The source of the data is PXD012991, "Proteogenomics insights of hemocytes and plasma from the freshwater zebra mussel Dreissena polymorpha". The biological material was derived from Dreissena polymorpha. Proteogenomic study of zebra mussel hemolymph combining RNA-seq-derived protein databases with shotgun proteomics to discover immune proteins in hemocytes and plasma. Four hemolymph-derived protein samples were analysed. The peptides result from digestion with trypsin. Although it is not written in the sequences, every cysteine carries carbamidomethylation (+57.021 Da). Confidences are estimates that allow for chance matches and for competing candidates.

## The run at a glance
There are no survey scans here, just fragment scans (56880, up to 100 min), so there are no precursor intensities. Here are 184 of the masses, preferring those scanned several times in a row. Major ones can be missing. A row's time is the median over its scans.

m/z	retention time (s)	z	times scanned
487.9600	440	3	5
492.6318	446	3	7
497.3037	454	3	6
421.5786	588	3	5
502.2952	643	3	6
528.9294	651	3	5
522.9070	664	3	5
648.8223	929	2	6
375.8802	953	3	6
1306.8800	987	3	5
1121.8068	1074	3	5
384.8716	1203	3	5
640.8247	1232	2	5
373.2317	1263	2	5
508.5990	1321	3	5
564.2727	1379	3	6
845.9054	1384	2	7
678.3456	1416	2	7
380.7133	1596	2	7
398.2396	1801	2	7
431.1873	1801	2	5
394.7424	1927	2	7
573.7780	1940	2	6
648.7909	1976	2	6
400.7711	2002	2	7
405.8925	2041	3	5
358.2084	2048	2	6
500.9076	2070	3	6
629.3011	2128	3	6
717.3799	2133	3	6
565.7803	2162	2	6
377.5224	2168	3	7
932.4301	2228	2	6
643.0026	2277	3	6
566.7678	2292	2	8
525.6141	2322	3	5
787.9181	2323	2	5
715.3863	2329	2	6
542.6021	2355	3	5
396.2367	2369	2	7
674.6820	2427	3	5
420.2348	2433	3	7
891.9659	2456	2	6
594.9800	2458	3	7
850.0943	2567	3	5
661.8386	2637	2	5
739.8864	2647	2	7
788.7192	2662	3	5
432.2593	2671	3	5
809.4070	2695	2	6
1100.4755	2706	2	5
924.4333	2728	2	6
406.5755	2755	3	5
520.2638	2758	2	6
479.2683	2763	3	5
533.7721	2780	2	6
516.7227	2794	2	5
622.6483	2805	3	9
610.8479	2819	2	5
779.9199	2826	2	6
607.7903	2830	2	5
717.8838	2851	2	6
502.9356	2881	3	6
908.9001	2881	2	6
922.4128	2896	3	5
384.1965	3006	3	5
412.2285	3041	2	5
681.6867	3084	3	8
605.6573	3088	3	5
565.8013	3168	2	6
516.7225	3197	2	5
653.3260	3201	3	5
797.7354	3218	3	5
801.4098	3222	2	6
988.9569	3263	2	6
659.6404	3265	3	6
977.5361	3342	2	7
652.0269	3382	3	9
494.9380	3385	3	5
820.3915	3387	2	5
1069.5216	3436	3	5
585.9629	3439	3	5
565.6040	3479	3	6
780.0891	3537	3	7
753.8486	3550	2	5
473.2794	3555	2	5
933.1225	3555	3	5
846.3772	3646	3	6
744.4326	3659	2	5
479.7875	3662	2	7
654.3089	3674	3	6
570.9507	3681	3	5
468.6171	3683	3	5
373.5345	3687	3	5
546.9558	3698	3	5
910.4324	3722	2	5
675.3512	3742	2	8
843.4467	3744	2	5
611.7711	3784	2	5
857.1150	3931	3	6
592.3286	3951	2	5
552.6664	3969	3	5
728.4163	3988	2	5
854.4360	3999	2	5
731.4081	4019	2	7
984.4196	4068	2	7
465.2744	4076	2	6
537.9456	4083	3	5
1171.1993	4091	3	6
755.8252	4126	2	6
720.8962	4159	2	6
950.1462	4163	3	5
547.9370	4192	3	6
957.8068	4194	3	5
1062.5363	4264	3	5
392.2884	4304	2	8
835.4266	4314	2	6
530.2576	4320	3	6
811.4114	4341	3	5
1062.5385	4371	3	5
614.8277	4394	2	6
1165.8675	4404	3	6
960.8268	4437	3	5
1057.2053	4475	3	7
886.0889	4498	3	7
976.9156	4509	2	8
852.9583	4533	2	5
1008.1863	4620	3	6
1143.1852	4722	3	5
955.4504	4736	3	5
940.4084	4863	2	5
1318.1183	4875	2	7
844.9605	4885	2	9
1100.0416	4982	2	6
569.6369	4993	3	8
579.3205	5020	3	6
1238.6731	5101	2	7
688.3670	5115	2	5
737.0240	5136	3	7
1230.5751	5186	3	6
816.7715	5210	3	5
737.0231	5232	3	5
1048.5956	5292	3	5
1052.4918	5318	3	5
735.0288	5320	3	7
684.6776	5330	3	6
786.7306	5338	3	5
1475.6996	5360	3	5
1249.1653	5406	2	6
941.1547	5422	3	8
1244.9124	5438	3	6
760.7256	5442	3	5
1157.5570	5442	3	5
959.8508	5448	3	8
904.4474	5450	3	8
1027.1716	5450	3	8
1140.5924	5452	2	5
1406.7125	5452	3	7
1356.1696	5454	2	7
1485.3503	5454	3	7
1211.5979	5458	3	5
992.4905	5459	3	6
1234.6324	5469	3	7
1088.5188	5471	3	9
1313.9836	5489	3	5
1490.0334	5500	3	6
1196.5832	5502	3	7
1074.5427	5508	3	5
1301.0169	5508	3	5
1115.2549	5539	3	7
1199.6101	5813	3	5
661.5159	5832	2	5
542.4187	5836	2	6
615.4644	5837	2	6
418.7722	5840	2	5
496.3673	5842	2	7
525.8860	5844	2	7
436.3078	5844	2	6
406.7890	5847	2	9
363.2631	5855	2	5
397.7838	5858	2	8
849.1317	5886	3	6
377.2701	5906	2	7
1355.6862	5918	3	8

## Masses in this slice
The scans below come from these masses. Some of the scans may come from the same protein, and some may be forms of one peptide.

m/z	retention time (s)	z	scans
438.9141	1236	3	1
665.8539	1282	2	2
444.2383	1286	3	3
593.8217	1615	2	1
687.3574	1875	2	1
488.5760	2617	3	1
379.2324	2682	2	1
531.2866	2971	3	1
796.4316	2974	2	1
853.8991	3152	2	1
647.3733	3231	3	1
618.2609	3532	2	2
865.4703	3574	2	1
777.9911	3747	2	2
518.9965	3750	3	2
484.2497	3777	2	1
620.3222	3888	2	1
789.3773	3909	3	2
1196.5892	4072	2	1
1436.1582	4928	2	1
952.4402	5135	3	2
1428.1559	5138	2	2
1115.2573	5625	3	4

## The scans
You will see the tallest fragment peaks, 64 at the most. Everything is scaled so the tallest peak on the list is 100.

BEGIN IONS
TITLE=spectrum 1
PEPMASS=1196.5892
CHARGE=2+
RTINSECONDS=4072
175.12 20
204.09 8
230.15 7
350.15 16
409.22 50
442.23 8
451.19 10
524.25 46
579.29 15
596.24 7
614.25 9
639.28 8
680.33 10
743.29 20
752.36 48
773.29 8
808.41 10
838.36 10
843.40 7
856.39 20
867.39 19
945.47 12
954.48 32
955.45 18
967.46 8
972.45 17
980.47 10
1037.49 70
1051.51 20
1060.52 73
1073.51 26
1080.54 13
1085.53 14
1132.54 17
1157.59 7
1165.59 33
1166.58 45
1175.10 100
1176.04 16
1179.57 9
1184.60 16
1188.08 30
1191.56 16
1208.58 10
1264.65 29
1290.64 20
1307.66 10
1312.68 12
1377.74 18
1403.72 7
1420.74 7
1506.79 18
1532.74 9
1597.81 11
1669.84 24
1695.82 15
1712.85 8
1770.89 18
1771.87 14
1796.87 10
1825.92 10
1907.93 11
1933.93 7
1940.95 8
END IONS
First choice: TKPDHTYEIVK(carb)GLDIDDFSR
How sure: 90%
Competing matches: -
Protein: Malate dehydrogenase (DPMN_087807, A0A9D4KTC6)
Peak assignments: y1 = 175.12; b2 = 230.15; internal PDH = 350.15; y3 = 409.22; b4 = 442.23; internal PDHT = 451.19; y4 = 524.25; b5 = 579.29; internal PDHTY = 614.25; y5 = 639.28; b6 = 680.33; y6 = 752.36; b7 = 843.40; y7 = 867.39; y16-NH3++ = 967.46; b8 = 972.45; y8 = 980.47; y9 = 1037.49; y18-NH3++ = 1073.51; b9 = 1085.53; b10-H2O = 1166.58; b10 = 1184.60; prec-NH3++ = 1188.08; y10-NH3 = 1191.56; y10 = 1208.58; y11-NH3 = 1290.64; y11 = 1307.66; y12-NH3 = 1403.72; y12 = 1420.74; y13-NH3 = 1532.74; y14-NH3 = 1695.82; y14 = 1712.85; y15-NH3 = 1796.87; y16-NH3 = 1933.93

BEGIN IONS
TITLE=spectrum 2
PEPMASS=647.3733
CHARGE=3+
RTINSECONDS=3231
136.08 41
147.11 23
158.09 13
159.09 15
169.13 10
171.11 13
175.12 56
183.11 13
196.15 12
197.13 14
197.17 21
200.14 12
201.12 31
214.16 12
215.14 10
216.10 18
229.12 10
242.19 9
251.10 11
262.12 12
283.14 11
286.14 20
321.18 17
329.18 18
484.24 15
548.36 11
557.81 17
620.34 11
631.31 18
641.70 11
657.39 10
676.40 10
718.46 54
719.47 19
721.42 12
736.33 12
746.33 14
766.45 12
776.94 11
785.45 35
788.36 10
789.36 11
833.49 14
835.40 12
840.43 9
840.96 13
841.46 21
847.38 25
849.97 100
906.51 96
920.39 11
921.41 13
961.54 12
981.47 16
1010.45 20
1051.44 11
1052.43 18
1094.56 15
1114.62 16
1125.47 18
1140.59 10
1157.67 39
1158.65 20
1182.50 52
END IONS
First choice: KLEQQRPVQDGLFILR
How sure: 99%
Competing matches: -
Protein: Signal transducer and activator of transcription (DPMN_153371, A0A9D4FPU1)
Peak assignments: y1-NH3 = 158.09; internal PV-CO = 169.13; y1 = 175.12; internal PV = 197.13; b2 = 242.19; y4 = 548.36; prec-NH3+++ = 641.70; y11++ = 657.39; y6 = 718.46; y12++ = 721.42; y13-NH3++ = 776.94; y13++ = 785.45; y7 = 833.49; y14-H2O++ = 840.96; y14-NH3++ = 841.46; y14++ = 849.97; y15++ = 906.51; y8 = 961.54; y10 = 1157.67
Likely also present: IGDYTDFYSSK (2+, m/z 648.29): y1 = 147.11; b2 = 171.11; b3 = 286.14; y3 = 321.18; y4 = 484.24; y5 = 631.31; y6 = 746.33; y7 = 847.38; y8 = 1010.45; y9 = 1125.47; y10 = 1182.50

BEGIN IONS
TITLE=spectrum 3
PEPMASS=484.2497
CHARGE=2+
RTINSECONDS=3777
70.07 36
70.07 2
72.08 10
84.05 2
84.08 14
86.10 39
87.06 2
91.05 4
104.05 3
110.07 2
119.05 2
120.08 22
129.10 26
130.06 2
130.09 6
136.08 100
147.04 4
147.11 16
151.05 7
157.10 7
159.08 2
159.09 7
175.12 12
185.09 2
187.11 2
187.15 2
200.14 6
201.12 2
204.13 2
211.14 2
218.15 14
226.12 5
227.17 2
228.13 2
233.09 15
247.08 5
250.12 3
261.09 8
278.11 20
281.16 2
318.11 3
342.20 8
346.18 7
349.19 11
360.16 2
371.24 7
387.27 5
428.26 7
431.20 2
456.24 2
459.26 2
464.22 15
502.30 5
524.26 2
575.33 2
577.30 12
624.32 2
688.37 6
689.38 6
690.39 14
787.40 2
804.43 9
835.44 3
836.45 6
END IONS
First choice: YNLLDMAK
How sure: 99%
Competing matches: -
Protein: Signal transducer and activator of transcription (DPMN_153371, A0A9D4FPU1)
Peak assignments: imm. K-NH3 = 84.08; imm. L/I = 86.10; imm. N = 87.06; imm. M = 104.05; y1-H2O = 129.10; y1-NH3 = 130.09; imm. Y = 136.08; y1 = 147.11; y2-H2O = 200.14; y2-NH3 = 201.12; y2 = 218.15; internal LL = 227.17; internal NL = 228.13; internal DM = 247.08; a2 = 250.12; b2-NH3 = 261.09; b2 = 278.11; internal DMA = 318.11; internal LLD = 342.20; y3 = 349.19; internal LDMA = 431.20; internal NLLD = 456.24; y4 = 464.22; y5 = 577.30; y6 = 690.39; y7-NH3 = 787.40; y7 = 804.43

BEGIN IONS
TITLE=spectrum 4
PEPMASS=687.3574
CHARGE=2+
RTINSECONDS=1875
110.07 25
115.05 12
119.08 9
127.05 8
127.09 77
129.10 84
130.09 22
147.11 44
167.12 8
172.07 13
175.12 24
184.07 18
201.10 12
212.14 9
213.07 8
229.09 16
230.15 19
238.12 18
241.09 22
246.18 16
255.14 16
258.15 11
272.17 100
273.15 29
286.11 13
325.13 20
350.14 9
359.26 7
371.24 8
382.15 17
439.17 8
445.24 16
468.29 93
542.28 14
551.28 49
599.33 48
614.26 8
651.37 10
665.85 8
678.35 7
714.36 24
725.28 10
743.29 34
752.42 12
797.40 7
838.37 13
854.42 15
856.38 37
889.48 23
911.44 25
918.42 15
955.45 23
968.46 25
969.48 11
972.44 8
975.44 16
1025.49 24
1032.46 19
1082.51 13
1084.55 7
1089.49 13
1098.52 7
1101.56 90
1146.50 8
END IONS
First choice: TK(carb)PDHTYEIVK
How sure: 85%
Competing matches: anything else 15%
Protein: Malate dehydrogenase (DPMN_087807, A0A9D4KTC6)
Peak assignments: imm. H = 110.07; y1-H2O = 129.10; y1-NH3 = 130.09; y1 = 147.11; y2 = 246.18; b2-H2O = 255.14; b2 = 273.15; internal PDH = 350.14; y3 = 359.26; y7++ = 445.24; y9-H2O++ = 542.28; y9++ = 551.28; internal PDHTY = 614.26; y5 = 651.37; prec-H2O++ = 678.35; internal PDHTYE = 743.29; y6 = 752.42; y7 = 889.48; y9 = 1101.56

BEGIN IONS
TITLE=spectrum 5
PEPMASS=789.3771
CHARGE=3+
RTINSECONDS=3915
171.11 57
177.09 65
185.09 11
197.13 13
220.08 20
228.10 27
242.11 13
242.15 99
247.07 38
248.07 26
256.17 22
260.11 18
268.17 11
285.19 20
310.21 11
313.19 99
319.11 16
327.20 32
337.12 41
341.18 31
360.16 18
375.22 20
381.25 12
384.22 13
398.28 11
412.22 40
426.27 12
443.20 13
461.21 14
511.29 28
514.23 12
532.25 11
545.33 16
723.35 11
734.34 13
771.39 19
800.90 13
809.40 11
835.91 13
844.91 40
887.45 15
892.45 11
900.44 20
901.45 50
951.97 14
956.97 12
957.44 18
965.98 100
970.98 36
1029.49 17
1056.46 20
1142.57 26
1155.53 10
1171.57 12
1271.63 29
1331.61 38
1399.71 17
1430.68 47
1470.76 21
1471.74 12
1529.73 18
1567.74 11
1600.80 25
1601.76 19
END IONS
First choice: MDLTAKELEEERATALEVCSA
How sure: 99%
Competing matches: -
Protein: Malate dehydrogenase (DPMN_087807, A0A9D4KTC6)
Peak assignments: y2 = 177.09; b2 = 247.07; y3-H2O = 319.11; y3 = 337.12; b3 = 360.16; b4-H2O = 443.20; b4 = 461.21; b5-H2O = 514.23; b5 = 532.25; b12++ = 723.35; b14++ = 809.40; b15-H2O++ = 835.91; b15++ = 844.91; b16-H2O++ = 892.45; b16++ = 901.45; b17-H2O++ = 956.97; b17++ = 965.98
Likely also present: AVAALPSGVAVVCCESHIAVVEK (3+, m/z 789.41): b2 = 171.11; b3 = 242.15; b4 = 313.19; y3 = 375.22; b5 = 426.27; y5 = 545.33; y10 = 1171.57; y11 = 1331.61; y12 = 1430.68

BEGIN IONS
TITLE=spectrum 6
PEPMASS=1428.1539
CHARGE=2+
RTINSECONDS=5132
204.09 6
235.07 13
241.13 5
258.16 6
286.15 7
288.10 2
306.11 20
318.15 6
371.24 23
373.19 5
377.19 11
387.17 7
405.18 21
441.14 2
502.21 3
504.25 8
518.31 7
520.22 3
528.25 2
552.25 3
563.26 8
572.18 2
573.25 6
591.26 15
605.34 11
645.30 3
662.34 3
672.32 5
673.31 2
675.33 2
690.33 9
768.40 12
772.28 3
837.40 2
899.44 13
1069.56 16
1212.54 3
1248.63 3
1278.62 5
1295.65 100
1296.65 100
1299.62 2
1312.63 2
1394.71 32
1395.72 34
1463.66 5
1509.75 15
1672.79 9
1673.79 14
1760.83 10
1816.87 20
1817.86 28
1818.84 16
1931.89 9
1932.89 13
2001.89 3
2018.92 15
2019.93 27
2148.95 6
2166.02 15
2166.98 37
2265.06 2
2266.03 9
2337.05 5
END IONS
First choice: WVSM(ox)AVFSDGSYDVPEGLMYSFPVR
How sure: 99%
Competing matches: -
Protein: Malate dehydrogenase (DPMN_087807, A0A9D4KTC6)
Peak assignments: internal SM(ox) = 235.07; a2 = 258.16; b2 = 286.15; internal SM(ox)A-H2O = 288.10; internal SM(ox)A = 306.11; internal M(ox)AV = 318.15; y3 = 371.24; b3 = 373.19; internal VSM(ox)A = 405.18; b4-H2O = 502.21; y4 = 518.31; b4 = 520.22; internal PEGLM = 528.25; a5 = 563.26; b5-H2O = 573.25; b5 = 591.26; y5 = 605.34; a6 = 662.34; b6-H2O = 672.32; b6 = 690.33; y6 = 768.40; b7 = 837.40; y7 = 899.44; y9 = 1069.56; y11-NH3 = 1278.62; y11 = 1295.65; y11 13C = 1296.65; y12 = 1394.71; y12 13C = 1395.72; y13 = 1509.75; y14 = 1672.79; y14 13C = 1673.79; y16 = 1816.87; y17 = 1931.89; y17 13C = 1932.89; y18-NH3 = 2001.89; y18 = 2018.92; y18 13C = 2019.93; y19-NH3 = 2148.95; y19 = 2166.02; y20 = 2265.06

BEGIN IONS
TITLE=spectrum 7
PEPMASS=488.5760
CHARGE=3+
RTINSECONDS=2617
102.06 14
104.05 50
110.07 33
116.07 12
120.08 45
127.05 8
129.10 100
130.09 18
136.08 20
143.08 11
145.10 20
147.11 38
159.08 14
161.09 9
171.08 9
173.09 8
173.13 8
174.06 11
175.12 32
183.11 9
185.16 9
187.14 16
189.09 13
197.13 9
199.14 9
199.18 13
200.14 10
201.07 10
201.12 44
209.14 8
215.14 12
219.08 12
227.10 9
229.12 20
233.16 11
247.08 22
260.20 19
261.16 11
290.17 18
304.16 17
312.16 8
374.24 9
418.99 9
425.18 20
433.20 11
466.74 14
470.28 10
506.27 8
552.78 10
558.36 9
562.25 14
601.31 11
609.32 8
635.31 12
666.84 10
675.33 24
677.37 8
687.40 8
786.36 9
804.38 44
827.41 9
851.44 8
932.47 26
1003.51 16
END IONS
First choice: MDLTAKELEEER
How sure: 90%
Competing matches: -
Protein: Malate dehydrogenase (DPMN_087807, A0A9D4KTC6)
Peak assignments: imm. E = 102.06; imm. M = 104.05; y1 = 175.12; a2 = 219.08; b2 = 247.08; y2 = 304.16; y3 = 433.20; y7++ = 466.74; y9++ = 552.78; y4 = 562.25; y10++ = 609.32; y11++ = 666.84; y5 = 675.33; y6-H2O = 786.36; y6 = 804.38; y7 = 932.47; y8 = 1003.51

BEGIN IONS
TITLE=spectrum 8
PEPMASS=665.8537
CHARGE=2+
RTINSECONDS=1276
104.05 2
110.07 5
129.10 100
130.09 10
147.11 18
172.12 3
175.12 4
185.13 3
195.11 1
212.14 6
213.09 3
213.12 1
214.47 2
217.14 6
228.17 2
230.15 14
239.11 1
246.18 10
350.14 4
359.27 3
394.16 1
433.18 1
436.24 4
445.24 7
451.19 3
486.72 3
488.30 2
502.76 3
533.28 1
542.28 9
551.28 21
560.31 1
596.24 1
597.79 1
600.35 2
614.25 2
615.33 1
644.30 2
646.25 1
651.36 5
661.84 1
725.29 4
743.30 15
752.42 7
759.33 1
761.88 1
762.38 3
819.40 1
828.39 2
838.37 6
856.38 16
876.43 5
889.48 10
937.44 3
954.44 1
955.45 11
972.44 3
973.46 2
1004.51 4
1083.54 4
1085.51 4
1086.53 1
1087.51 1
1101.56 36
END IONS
Compared with scan 4, this peptide measures about 43.01 Da lighter. Recurring here: scan 4's y2, y3, y5, y6, y7, y7++, y9 and y9++. Moved by the same mass: scan 4's b2 to 230.15.
First choice: TKPDHTYEIVK
How sure: 99%
Competing matches: -
Protein: Malate dehydrogenase (DPMN_087807, A0A9D4KTC6)
Peak assignments: imm. H = 110.07; y1-H2O = 129.10; y1-NH3 = 130.09; y1 = 147.11; b2-H2O = 212.14; internal PD = 213.09; b2-NH3 = 213.12; y2-H2O = 228.17; b2 = 230.15; internal HT = 239.11; y2 = 246.18; internal PDH = 350.14; y3 = 359.27; internal TYE = 394.16; y7-H2O++ = 436.24; y7++ = 445.24; internal PDHT = 451.19; b8++ = 486.72; y4 = 488.30; y8++ = 502.76; y9-H2O++ = 542.28; y9++ = 551.28; internal PDHTY = 614.25; y10++ = 615.33; y5 = 651.36; internal PDHTYE = 743.30; y6 = 752.42; y7 = 889.48; b8-H2O = 954.44; b8 = 972.44; y8 = 1004.51; y9-H2O = 1083.54; y9 = 1101.56

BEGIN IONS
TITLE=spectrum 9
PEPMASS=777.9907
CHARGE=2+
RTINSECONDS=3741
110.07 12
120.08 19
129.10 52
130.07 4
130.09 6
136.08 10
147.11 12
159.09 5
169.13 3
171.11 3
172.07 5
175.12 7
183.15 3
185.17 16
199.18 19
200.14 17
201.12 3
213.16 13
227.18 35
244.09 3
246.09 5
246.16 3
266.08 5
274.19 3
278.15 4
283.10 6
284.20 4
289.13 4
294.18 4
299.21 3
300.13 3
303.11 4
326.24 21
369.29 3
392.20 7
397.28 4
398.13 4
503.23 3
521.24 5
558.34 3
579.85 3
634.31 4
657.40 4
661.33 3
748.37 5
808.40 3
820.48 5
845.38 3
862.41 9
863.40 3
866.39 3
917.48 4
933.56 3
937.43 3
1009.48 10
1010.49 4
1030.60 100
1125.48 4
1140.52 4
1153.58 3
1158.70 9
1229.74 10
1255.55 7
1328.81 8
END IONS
First choice: IIVAKPLYVALAQR
How sure: 99%
Competing matches: -
Protein: RRM domain-containing protein (DPMN_183031, A0A9D4I554)
Peak assignments: imm. Y = 136.08; internal VA = 171.11; y1 = 175.12; internal IV-CO = 185.17; a2 = 199.18; internal AK = 200.14; internal IV = 213.16; b2 = 227.18; internal IVA = 284.20; internal VAK = 299.21; b3 = 326.24; a4 = 369.29; b4 = 397.28; y5 = 558.34; y10++ = 579.85; y6 = 657.40; y8 = 933.56; y9 = 1030.60; y10 = 1158.70; y11 = 1229.74; y12 = 1328.81

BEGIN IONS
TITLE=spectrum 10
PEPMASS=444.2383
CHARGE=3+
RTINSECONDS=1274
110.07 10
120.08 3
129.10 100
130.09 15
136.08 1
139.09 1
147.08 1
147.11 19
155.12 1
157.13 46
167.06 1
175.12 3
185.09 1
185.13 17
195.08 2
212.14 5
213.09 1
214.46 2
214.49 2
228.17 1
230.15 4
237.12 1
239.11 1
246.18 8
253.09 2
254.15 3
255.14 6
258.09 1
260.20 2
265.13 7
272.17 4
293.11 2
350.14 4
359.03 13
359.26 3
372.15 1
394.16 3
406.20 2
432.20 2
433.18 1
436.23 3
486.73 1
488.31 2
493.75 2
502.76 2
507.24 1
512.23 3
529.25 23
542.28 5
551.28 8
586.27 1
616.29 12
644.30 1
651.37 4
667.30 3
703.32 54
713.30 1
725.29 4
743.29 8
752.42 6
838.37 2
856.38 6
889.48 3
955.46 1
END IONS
The same neutral mass as scan 8, in a different charge state and at about the same time. Shared peaks include scan 8's y2, y3, y4, y5, y6, y7, y8++ and y9++.
First choice: TKPDHTYEIVK
How sure: 99%
Competing matches: -
Protein: Malate dehydrogenase (DPMN_087807, A0A9D4KTC6)
Peak assignments: imm. H = 110.07; y1-H2O = 129.10; y1-NH3 = 130.09; imm. Y = 136.08; y1 = 147.11; b2-H2O = 212.14; y2-H2O = 228.17; b2 = 230.15; y2 = 246.18; internal PDH = 350.14; y3 = 359.26; internal TYE = 394.16; internal YEI = 406.20; y7-H2O++ = 436.23; b8++ = 486.73; y4 = 488.31; y8-H2O++ = 493.75; y8++ = 502.76; internal TYEI = 507.24; y9-H2O++ = 542.28; y9++ = 551.28; y5 = 651.37; y6 = 752.42; y7 = 889.48

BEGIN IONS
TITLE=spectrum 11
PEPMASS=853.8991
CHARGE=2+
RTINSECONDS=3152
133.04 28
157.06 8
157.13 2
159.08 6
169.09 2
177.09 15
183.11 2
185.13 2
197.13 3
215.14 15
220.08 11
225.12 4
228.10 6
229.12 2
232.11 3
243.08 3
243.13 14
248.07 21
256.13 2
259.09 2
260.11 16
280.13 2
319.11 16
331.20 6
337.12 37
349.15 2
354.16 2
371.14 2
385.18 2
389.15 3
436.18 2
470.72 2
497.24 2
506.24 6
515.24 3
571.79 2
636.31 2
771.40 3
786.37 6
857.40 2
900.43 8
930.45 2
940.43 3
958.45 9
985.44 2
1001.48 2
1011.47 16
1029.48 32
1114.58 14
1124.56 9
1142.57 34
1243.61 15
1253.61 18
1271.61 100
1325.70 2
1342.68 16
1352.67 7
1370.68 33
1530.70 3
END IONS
Compared with scan 5, this peptide measures about 659.33 Da lighter. Recurring here: scan 5's y2 and y3. Moved by the same mass, divided by the ion's charge: scan 5's b15++ to 515.24 (b9++ here), b16++ to 571.79 (b10++ here), b17++ to 636.31 (b11++ here).
First choice: ELEEERATALEVCSA
How sure: 99%
Competing matches: -
Protein: Malate dehydrogenase (DPMN_087807, A0A9D4KTC6)
Peak assignments: imm. C(cam) = 133.04; internal AL-CO = 157.13; y2-H2O = 159.08; y2 = 177.09; internal AL = 185.13; a2 = 215.14; internal CS-CO = 220.08; b2-H2O = 225.12; internal EV = 229.12; internal VC-CO = 232.11; b2 = 243.13; internal CS = 248.07; internal EE = 259.09; internal VC = 260.11; y3-H2O = 319.11; y3 = 337.12; b3-H2O = 354.16; internal EVC-H2O = 371.14; internal EVC = 389.15; y4 = 436.18; b8-H2O++ = 470.72; b9-H2O++ = 506.24; b9++ = 515.24; b10++ = 571.79; b11++ = 636.31; b6 = 786.37; b7 = 857.40; a8 = 930.45; b8-H2O = 940.43; b8 = 958.45; b9-H2O = 1011.47; b9 = 1029.48; a10 = 1114.58; b10-H2O = 1124.56; b10 = 1142.57; a11 = 1243.61; b11-H2O = 1253.61; b11 = 1271.61; a12 = 1342.68; b12-H2O = 1352.67; b12 = 1370.68; b13 = 1530.70

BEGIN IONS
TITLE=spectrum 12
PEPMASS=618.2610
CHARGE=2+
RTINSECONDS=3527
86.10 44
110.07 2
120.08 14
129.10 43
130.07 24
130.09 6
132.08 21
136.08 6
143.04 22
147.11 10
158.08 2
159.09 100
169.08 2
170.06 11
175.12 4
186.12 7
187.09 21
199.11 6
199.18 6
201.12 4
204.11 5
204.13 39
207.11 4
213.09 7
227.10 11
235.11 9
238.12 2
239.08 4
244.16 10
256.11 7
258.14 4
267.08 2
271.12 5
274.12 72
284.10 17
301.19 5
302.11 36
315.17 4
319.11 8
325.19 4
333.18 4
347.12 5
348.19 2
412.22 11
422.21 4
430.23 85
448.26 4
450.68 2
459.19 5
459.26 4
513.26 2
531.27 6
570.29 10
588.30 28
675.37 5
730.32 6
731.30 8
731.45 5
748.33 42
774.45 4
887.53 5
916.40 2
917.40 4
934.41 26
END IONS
First choice: DWWCGTPEGK
How sure: 99%
Competing matches: -
Protein: Malate dehydrogenase (DPMN_087807, A0A9D4KTC6)
Peak assignments: y1-H2O = 129.10; y1-NH3 = 130.09; y1 = 147.11; imm. W = 159.09; y2-H2O = 186.12; internal TP = 199.11; y2 = 204.13; internal PE = 227.10; a2 = 274.12; b2-H2O = 284.10; b2 = 302.11; y3-H2O = 315.17; y3 = 333.18; internal WC = 347.12; y4-H2O = 412.22; y4 = 430.23; y8-NH3++ = 459.19; y5-H2O = 513.26; y5 = 531.27; y6-H2O = 570.29; y6 = 588.30; y7-H2O = 730.32; y7-NH3 = 731.30; y7 = 748.33; y8-H2O = 916.40; y8 = 934.41

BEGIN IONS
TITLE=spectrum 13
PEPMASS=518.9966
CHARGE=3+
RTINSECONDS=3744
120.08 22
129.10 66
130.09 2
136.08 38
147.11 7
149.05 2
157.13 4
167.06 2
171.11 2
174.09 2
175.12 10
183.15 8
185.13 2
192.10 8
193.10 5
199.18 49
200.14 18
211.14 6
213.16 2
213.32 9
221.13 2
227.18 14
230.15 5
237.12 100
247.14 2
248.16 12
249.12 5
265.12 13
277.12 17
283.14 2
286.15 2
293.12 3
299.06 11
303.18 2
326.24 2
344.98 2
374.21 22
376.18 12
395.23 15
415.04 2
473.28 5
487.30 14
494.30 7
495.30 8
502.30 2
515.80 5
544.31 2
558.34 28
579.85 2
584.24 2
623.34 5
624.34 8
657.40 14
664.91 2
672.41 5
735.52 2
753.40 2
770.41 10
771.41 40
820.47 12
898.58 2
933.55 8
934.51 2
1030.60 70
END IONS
The same neutral mass as scan 9, in a different charge state and at about the same time. Shared peaks include scan 9's b2, b3, y1, y5, y6, y8, y9 and y10++.
First choice: IIVAKPLYVALAQR
How sure: 99%
Competing matches: -
Protein: RRM domain-containing protein (DPMN_183031, A0A9D4I554)
Peak assignments: imm. Y = 136.08; y1 = 175.12; a2 = 199.18; b2 = 227.18; y2-NH3 = 286.15; y2 = 303.18; b3 = 326.24; y3 = 374.21; internal PLYV = 473.28; y4 = 487.30; internal KPLY = 502.30; y9++ = 515.80; internal PLYVA = 544.31; y5 = 558.34; y10++ = 579.85; y6 = 657.40; y12++ = 664.91; b7 = 735.52; y7 = 820.47; b8 = 898.58; y8 = 933.55; y9 = 1030.60
Likely also present: TYFEVFTK (2+, m/z 517.76): y1 = 147.11; y2 = 248.16; b2 = 265.12; y3 = 395.23; y4 = 494.30; y5 = 623.34; y6 = 770.41

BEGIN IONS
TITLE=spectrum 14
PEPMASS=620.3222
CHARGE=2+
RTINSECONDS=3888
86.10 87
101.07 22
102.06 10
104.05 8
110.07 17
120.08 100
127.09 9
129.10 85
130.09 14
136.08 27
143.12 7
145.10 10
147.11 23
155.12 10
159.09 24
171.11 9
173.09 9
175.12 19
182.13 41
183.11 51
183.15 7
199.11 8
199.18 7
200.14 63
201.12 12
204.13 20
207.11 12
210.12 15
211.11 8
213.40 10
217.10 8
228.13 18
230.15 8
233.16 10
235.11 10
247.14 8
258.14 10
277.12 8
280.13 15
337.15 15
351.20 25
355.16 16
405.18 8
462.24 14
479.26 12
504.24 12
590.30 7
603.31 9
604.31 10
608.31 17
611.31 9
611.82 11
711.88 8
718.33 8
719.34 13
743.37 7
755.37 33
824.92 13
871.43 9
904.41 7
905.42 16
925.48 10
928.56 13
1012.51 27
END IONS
First choice: QVSGLFEQFGK
How sure: 99%
Competing matches: -
Protein: Signal transducer and activator of transcription (DPMN_153371, A0A9D4FPU1)
Peak assignments: imm. L/I = 86.10; a1 = 101.07; imm. E = 102.06; imm. F = 120.08; y1-H2O = 129.10; y1-NH3 = 130.09; internal GL-CO = 143.12; y1 = 147.11; internal GL = 171.11; a2 = 200.14; y2 = 204.13; b2-H2O = 210.12; b2-NH3 = 211.11; b2 = 228.13; internal SGL = 258.14; internal FE = 277.12; y3 = 351.20; b4-NH3 = 355.16; internal FEQ = 405.18; y4-NH3 = 462.24; y4 = 479.26; y5-H2O = 590.30; y5 = 608.31; prec-H2O++ = 611.31; b7-H2O = 743.37; y6 = 755.37; b8-H2O = 871.43; y8 = 925.48; y9 = 1012.51

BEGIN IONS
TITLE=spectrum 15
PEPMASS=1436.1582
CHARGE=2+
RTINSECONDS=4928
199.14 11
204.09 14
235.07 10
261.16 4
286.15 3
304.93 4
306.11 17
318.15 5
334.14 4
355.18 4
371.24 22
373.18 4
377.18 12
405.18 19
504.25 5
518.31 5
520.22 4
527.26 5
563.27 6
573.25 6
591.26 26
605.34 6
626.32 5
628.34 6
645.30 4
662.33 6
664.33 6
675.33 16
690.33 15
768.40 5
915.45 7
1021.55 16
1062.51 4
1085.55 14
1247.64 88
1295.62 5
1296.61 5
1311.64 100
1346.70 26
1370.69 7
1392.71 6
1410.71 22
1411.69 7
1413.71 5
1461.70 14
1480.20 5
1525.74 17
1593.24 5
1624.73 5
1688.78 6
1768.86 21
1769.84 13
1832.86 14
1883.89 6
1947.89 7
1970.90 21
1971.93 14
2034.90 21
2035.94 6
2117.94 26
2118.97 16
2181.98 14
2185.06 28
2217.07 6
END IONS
Against scan 6, this peptide measures about 16.01 Da heavier. Recurring here: that scan's b3, b4, b5, b6, y3, y4, y5 and y6. Moved by the same mass: that scan's y7 to 915.45, y9 to 1085.55, y11 to 1311.64, y12 to 1410.71, y13 to 1525.74.
First choice: WVSM(ox)AVFSDGSYDVPEGLM(ox)YSFPVR
How sure: 99%
Competing matches: -
Protein: Malate dehydrogenase (DPMN_087807, A0A9D4KTC6)
Peak assignments: b2 = 286.15; internal SM(ox)A = 306.11; internal M(ox)AV = 318.15; internal VSM(ox) = 334.14; b3-H2O = 355.18; y3 = 371.24; b3 = 373.18; internal VSM(ox)A = 405.18; y4 = 518.31; b4 = 520.22; b5-CH4SO = 527.26; a5 = 563.27; b5-H2O = 573.25; b5 = 591.26; y5 = 605.34; a6 = 662.33; b6 = 690.33; y6 = 768.40; y7 = 915.45; y9-CH4SO = 1021.55; y9 = 1085.55; y11-CH4SO = 1247.64; y11 = 1311.64; y12-CH4SO = 1346.70; y12-H2O = 1392.71; y12 = 1410.71; y13 = 1525.74; y16-CH4SO = 1768.86; y16 = 1832.86; y17-CH4SO = 1883.89; y17 = 1947.89; y18 = 2034.90; y19 = 2181.98

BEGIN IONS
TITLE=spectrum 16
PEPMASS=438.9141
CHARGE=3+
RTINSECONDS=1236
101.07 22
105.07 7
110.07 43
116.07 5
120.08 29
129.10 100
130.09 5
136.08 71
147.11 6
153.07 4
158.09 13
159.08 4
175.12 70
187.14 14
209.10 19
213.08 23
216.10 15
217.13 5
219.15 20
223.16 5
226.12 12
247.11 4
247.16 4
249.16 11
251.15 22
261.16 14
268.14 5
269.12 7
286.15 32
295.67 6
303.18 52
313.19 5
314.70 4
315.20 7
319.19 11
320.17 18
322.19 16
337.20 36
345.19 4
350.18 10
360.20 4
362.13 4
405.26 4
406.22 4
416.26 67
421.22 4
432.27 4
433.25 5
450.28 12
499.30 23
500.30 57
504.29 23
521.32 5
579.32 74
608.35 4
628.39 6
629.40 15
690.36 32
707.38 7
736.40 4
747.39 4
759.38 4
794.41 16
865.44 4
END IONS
First choice: KAHLASQYIQR
How sure: 99%
Competing matches: -
Protein: RRM domain-containing protein (DPMN_183031, A0A9D4I554)
Peak assignments: imm. Q = 101.07; imm. H = 110.07; imm. Y = 136.08; y1-NH3 = 158.09; internal AS = 159.08; y1 = 175.12; internal AH = 209.10; internal SQ = 216.10; b4-NH3++ = 217.13; internal HL-CO = 223.16; internal HL = 251.15; b5++ = 261.16; y2-NH3 = 286.15; b6-H2O++ = 295.67; y2 = 303.18; b3-H2O = 319.19; b3-NH3 = 320.17; internal AHL = 322.19; b3 = 337.20; b7-NH3++ = 360.20; y3 = 416.26; b4-H2O = 432.27; b4-NH3 = 433.25; b4 = 450.28; b5 = 521.32; y4 = 579.32; b6 = 608.35; y5-NH3 = 690.36; y5 = 707.38; y6 = 794.41; y7 = 865.44

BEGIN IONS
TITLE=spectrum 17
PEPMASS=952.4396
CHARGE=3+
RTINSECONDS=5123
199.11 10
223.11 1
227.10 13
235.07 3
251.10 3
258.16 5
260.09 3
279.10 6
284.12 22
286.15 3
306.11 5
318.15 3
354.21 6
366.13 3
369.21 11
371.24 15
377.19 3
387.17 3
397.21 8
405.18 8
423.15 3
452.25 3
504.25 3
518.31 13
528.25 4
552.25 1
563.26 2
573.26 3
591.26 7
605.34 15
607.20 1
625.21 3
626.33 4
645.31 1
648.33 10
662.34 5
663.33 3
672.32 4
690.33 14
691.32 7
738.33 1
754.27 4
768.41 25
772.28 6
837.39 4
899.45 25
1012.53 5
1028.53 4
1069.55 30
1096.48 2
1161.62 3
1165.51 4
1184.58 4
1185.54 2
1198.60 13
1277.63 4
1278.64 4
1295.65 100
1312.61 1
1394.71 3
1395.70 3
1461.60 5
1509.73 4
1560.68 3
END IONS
Same neutral mass as scan 6, at another charge and at about the same time. The peaks in common include scan 6's y4, y5, y6, y7, y9, y11, y12 and y13.
First choice: WVSM(ox)AVFSDGSYDVPEGLMYSFPVR
How sure: 99%
Competing matches: -
Protein: Malate dehydrogenase (DPMN_087807, A0A9D4KTC6)
Peak assignments: internal PE-CO = 199.11; internal SY-CO = 223.11; internal PE = 227.10; internal SM(ox) = 235.07; internal SY = 251.10; a2 = 258.16; internal SDG = 260.09; internal YD = 279.10; internal PEG = 284.12; b2 = 286.15; internal SM(ox)A = 306.11; internal M(ox)AV = 318.15; y3-NH3 = 354.21; internal SYD = 366.13; y3 = 371.24; internal PEGL = 397.21; internal VSM(ox)A = 405.18; internal DGSY = 423.15; y4 = 518.31; internal PEGLM = 528.25; a5 = 563.26; b5-H2O = 573.26; b5 = 591.26; y5 = 605.34; b6-CH4SO = 626.33; y11++ = 648.33; a6 = 662.34; b6-H2O = 672.32; b6 = 690.33; y6 = 768.41; b7 = 837.39; y7 = 899.45; y8 = 1012.53; y9 = 1069.55; b10 = 1096.48; b11-H2O = 1165.51; y10 = 1198.60; y11-H2O = 1277.63; y11-H2O 13C = 1278.64; y11 = 1295.65; y12 = 1394.71; b13 = 1461.60; y13 = 1509.73; b14 = 1560.68

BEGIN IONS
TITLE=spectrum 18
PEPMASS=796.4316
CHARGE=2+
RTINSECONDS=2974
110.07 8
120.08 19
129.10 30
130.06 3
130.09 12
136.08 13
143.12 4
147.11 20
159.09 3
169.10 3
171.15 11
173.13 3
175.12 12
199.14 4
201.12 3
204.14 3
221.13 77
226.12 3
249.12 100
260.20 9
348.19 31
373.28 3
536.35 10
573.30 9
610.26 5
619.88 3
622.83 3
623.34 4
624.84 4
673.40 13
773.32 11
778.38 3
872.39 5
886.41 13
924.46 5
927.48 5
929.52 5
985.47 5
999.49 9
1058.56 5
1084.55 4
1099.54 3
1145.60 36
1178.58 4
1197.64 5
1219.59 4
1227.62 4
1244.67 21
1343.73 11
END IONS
First choice: TFVVSEQQHYILK
How sure: 99%
Competing matches: -
Protein: Signal transducer and activator of transcription (DPMN_153371, A0A9D4FPU1)
Peak assignments: imm. H = 110.07; imm. F = 120.08; y1-H2O = 129.10; y1-NH3 = 130.09; imm. Y = 136.08; y1 = 147.11; internal VV-CO = 171.15; internal VV = 199.14; a2 = 221.13; b2 = 249.12; y2 = 260.20; b3 = 348.19; y3 = 373.28; y4 = 536.35; y9++ = 573.30; y10++ = 622.83; y5 = 673.40; y7 = 929.52; y8 = 1058.56; y9 = 1145.60; b10 = 1219.59; y10-NH3 = 1227.62; y10 = 1244.67; y11 = 1343.73

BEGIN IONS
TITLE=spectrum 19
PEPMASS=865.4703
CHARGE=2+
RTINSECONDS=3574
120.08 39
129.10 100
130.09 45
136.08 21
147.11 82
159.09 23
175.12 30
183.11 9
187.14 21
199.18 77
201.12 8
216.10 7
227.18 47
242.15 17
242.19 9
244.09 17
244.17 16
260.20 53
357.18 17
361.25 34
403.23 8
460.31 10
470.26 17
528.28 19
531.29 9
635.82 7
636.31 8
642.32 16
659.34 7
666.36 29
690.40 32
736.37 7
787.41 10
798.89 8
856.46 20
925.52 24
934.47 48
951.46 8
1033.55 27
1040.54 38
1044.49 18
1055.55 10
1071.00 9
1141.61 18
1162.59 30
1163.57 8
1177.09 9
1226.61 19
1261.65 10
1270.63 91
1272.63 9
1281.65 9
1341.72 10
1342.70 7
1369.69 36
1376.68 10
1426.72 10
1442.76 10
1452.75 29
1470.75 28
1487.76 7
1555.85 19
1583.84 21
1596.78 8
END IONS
First choice: LLGDALRADDTEVTLK
How sure: 99%
Competing matches: -
Protein: Signal transducer and activator of transcription (DPMN_153371, A0A9D4FPU1)
Peak assignments: y1-H2O = 129.10; y1-NH3 = 130.09; y1 = 147.11; internal VT-H2O = 183.11; a2 = 199.18; internal VT = 201.12; b2 = 227.18; y2-H2O = 242.19; internal GDA = 244.09; y2 = 260.20; internal LGDA = 357.18; y3 = 361.25; y4 = 460.31; b5 = 470.26; b12++ = 635.82; y12++ = 666.36; y6 = 690.40; y7-H2O = 787.41; prec-H2O++ = 856.46; b9 = 925.52; b10 = 1040.54; b12 = 1270.63; b13 = 1369.69; a14 = 1442.76; b14-H2O = 1452.75; b14 = 1470.75; b15 = 1583.84

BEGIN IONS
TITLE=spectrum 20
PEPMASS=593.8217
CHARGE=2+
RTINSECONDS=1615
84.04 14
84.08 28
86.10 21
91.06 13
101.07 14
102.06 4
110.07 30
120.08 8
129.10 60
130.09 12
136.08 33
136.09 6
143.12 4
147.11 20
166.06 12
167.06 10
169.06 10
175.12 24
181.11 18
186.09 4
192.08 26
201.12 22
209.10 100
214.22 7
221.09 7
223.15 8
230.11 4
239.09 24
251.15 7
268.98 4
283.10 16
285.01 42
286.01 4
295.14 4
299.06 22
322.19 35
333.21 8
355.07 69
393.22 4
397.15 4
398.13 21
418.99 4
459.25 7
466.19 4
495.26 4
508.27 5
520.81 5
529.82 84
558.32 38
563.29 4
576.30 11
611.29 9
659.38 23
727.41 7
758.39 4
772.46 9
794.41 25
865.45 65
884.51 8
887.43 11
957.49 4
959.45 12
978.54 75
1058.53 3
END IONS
Compared with scan 16, the neutral mass is about 128.09 Da lighter. Recurring here: scan 16's y1, y6 and y7. Shifted by that mass: scan 16's b3 to 209.10 (b2 here), b4 to 322.19 (b3 here), b5 to 393.22 (b4 here).
First choice: AHLASQYIQR
How sure: 90%
Competing matches: -
Protein: RRM domain-containing protein (DPMN_183031, A0A9D4I554)
Peak assignments: imm. Q-NH3 = 84.04; imm. L/I = 86.10; imm. Q = 101.07; imm. H = 110.07; imm. Y = 136.08; y1 = 175.12; a2 = 181.11; b2 = 209.10; b3 = 322.19; b4 = 393.22; y6 = 794.41; y7 = 865.45; y8 = 978.54
Likely also present: QGNDITPQSVK (2+, m/z 593.81): y1 = 147.11; b2 = 186.09; y3 = 333.21; y5 = 558.32; y6 = 659.38; y7 = 772.46

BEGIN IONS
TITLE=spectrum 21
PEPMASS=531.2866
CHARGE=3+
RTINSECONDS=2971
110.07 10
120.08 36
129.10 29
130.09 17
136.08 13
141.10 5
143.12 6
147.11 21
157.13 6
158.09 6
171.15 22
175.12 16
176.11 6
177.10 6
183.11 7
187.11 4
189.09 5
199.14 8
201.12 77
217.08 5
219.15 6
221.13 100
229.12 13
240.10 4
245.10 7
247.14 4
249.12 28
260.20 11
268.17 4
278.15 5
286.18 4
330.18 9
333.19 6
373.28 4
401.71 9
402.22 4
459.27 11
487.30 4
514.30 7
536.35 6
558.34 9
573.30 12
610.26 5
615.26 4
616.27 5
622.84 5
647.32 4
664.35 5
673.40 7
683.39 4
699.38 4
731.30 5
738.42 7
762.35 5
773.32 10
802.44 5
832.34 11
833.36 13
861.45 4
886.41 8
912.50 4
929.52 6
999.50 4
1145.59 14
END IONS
Same neutral mass as scan 18, at another charge and at about the same time. Shared peaks include scan 18's y2, y3, y4, y5, y7, y9, y9++ and y10++.
First choice: TFVVSEQQHYILK
How sure: 99%
Competing matches: -
Protein: Signal transducer and activator of transcription (DPMN_153371, A0A9D4FPU1)
Peak assignments: imm. H = 110.07; imm. F = 120.08; y1-H2O = 129.10; y1-NH3 = 130.09; imm. Y = 136.08; y1 = 147.11; internal VV-CO = 171.15; internal VS = 187.11; internal SE-CO = 189.09; internal VV = 199.14; internal SE = 217.08; internal FV-CO = 219.15; a2 = 221.13; internal FV = 247.14; b2 = 249.12; y2 = 260.20; internal VVS-H2O = 268.17; internal VVS = 286.18; b3-H2O = 330.18; y3 = 373.28; y4 = 536.35; y9++ = 573.30; y10++ = 622.84; y5 = 673.40; y7-NH3 = 912.50; y7 = 929.52; y9 = 1145.59

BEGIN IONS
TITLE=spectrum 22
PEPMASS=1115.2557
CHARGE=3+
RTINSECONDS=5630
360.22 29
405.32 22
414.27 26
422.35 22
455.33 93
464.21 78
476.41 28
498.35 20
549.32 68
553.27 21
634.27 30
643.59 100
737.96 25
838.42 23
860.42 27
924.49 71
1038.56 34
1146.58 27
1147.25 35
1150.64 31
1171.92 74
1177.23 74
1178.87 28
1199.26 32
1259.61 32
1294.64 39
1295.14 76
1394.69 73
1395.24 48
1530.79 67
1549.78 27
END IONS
First choice: no confident match

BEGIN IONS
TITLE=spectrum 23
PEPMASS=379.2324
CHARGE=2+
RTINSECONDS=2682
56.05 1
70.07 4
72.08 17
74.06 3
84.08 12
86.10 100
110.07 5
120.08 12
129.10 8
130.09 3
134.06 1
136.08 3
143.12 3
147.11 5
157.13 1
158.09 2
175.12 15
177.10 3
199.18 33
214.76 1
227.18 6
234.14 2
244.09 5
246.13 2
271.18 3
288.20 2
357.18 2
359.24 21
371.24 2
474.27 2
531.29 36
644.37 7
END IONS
First choice: LLGDALR
How sure: 99%
Competing matches: -
Protein: Signal transducer and activator of transcription (DPMN_153371, A0A9D4FPU1)
Peak assignments: imm. L/I = 86.10; y1-NH3 = 158.09; y1 = 175.12; a2 = 199.18; b2 = 227.18; internal GDA = 244.09; y2-NH3 = 271.18; y2 = 288.20; internal LGDA = 357.18; y3 = 359.24; y4 = 474.27; y5 = 531.29; y6 = 644.37

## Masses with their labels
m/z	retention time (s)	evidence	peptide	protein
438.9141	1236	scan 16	KAHLASQYIQR	RRM domain-containing protein (A0A9D4I554)
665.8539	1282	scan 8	TKPDHTYEIVK	Malate dehydrogenase (A0A9D4KTC6)
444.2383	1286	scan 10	TKPDHTYEIVK	Malate dehydrogenase (A0A9D4KTC6)
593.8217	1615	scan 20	AHLASQYIQR	RRM domain-containing protein (A0A9D4I554)
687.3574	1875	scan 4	TK(carb)PDHTYEIVK	Malate dehydrogenase (A0A9D4KTC6)
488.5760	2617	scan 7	MDLTAKELEEER	Malate dehydrogenase (A0A9D4KTC6)
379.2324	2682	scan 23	LLGDALR	Signal transducer and activator of transcription (A0A9D4FPU1)
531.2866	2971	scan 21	TFVVSEQQHYILK	Signal transducer and activator of transcription (A0A9D4FPU1)
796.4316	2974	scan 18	TFVVSEQQHYILK	Signal transducer and activator of transcription (A0A9D4FPU1)
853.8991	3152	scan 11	ELEEERATALEVCSA	Malate dehydrogenase (A0A9D4KTC6)
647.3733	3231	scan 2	KLEQQRPVQDGLFILR	Signal transducer and activator of transcription (A0A9D4FPU1)
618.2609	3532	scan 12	DWWCGTPEGK	Malate dehydrogenase (A0A9D4KTC6)
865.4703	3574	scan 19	LLGDALRADDTEVTLK	Signal transducer and activator of transcription (A0A9D4FPU1)
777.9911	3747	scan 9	IIVAKPLYVALAQR	RRM domain-containing protein (A0A9D4I554)
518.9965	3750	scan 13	IIVAKPLYVALAQR	RRM domain-containing protein (A0A9D4I554)
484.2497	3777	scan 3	YNLLDMAK	Signal transducer and activator of transcription (A0A9D4FPU1)
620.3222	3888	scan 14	QVSGLFEQFGK	Signal transducer and activator of transcription (A0A9D4FPU1)
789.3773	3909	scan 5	MDLTAKELEEERATALEVCSA	Malate dehydrogenase (A0A9D4KTC6)
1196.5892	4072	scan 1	TKPDHTYEIVK(carb)GLDIDDFSR	Malate dehydrogenase (A0A9D4KTC6)
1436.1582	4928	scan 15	WVSM(ox)AVFSDGSYDVPEGLM(ox)YSFPVR	Malate dehydrogenase (A0A9D4KTC6)
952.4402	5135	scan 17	WVSM(ox)AVFSDGSYDVPEGLMYSFPVR	Malate dehydrogenase (A0A9D4KTC6)
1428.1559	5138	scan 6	WVSM(ox)AVFSDGSYDVPEGLMYSFPVR	Malate dehydrogenase (A0A9D4KTC6)
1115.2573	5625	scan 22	not assigned	-

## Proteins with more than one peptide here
- Scans 1, 4, 5, 6, 7, 8, 10, 11, 12, 15 and 17: 7 peptides of Malate dehydrogenase (DPMN_087807, A0A9D4KTC6). These scans cover residues 256-310 and 313-333 of its 333 residues.
- Scans 2, 3, 14, 18, 19, 21 and 23: 6 peptides of Signal transducer and activator of transcription (DPMN_153371, A0A9D4FPU1). These scans cover residues 98-105, 248-258, 343-355, 558-573 and 633-648 of its 1093 residues.
- Scans 9, 13, 16 and 20: 3 peptides of RRM domain-containing protein (DPMN_183031, A0A9D4I554). These scans cover residues 50-63 and 68-78 of its 139 residues.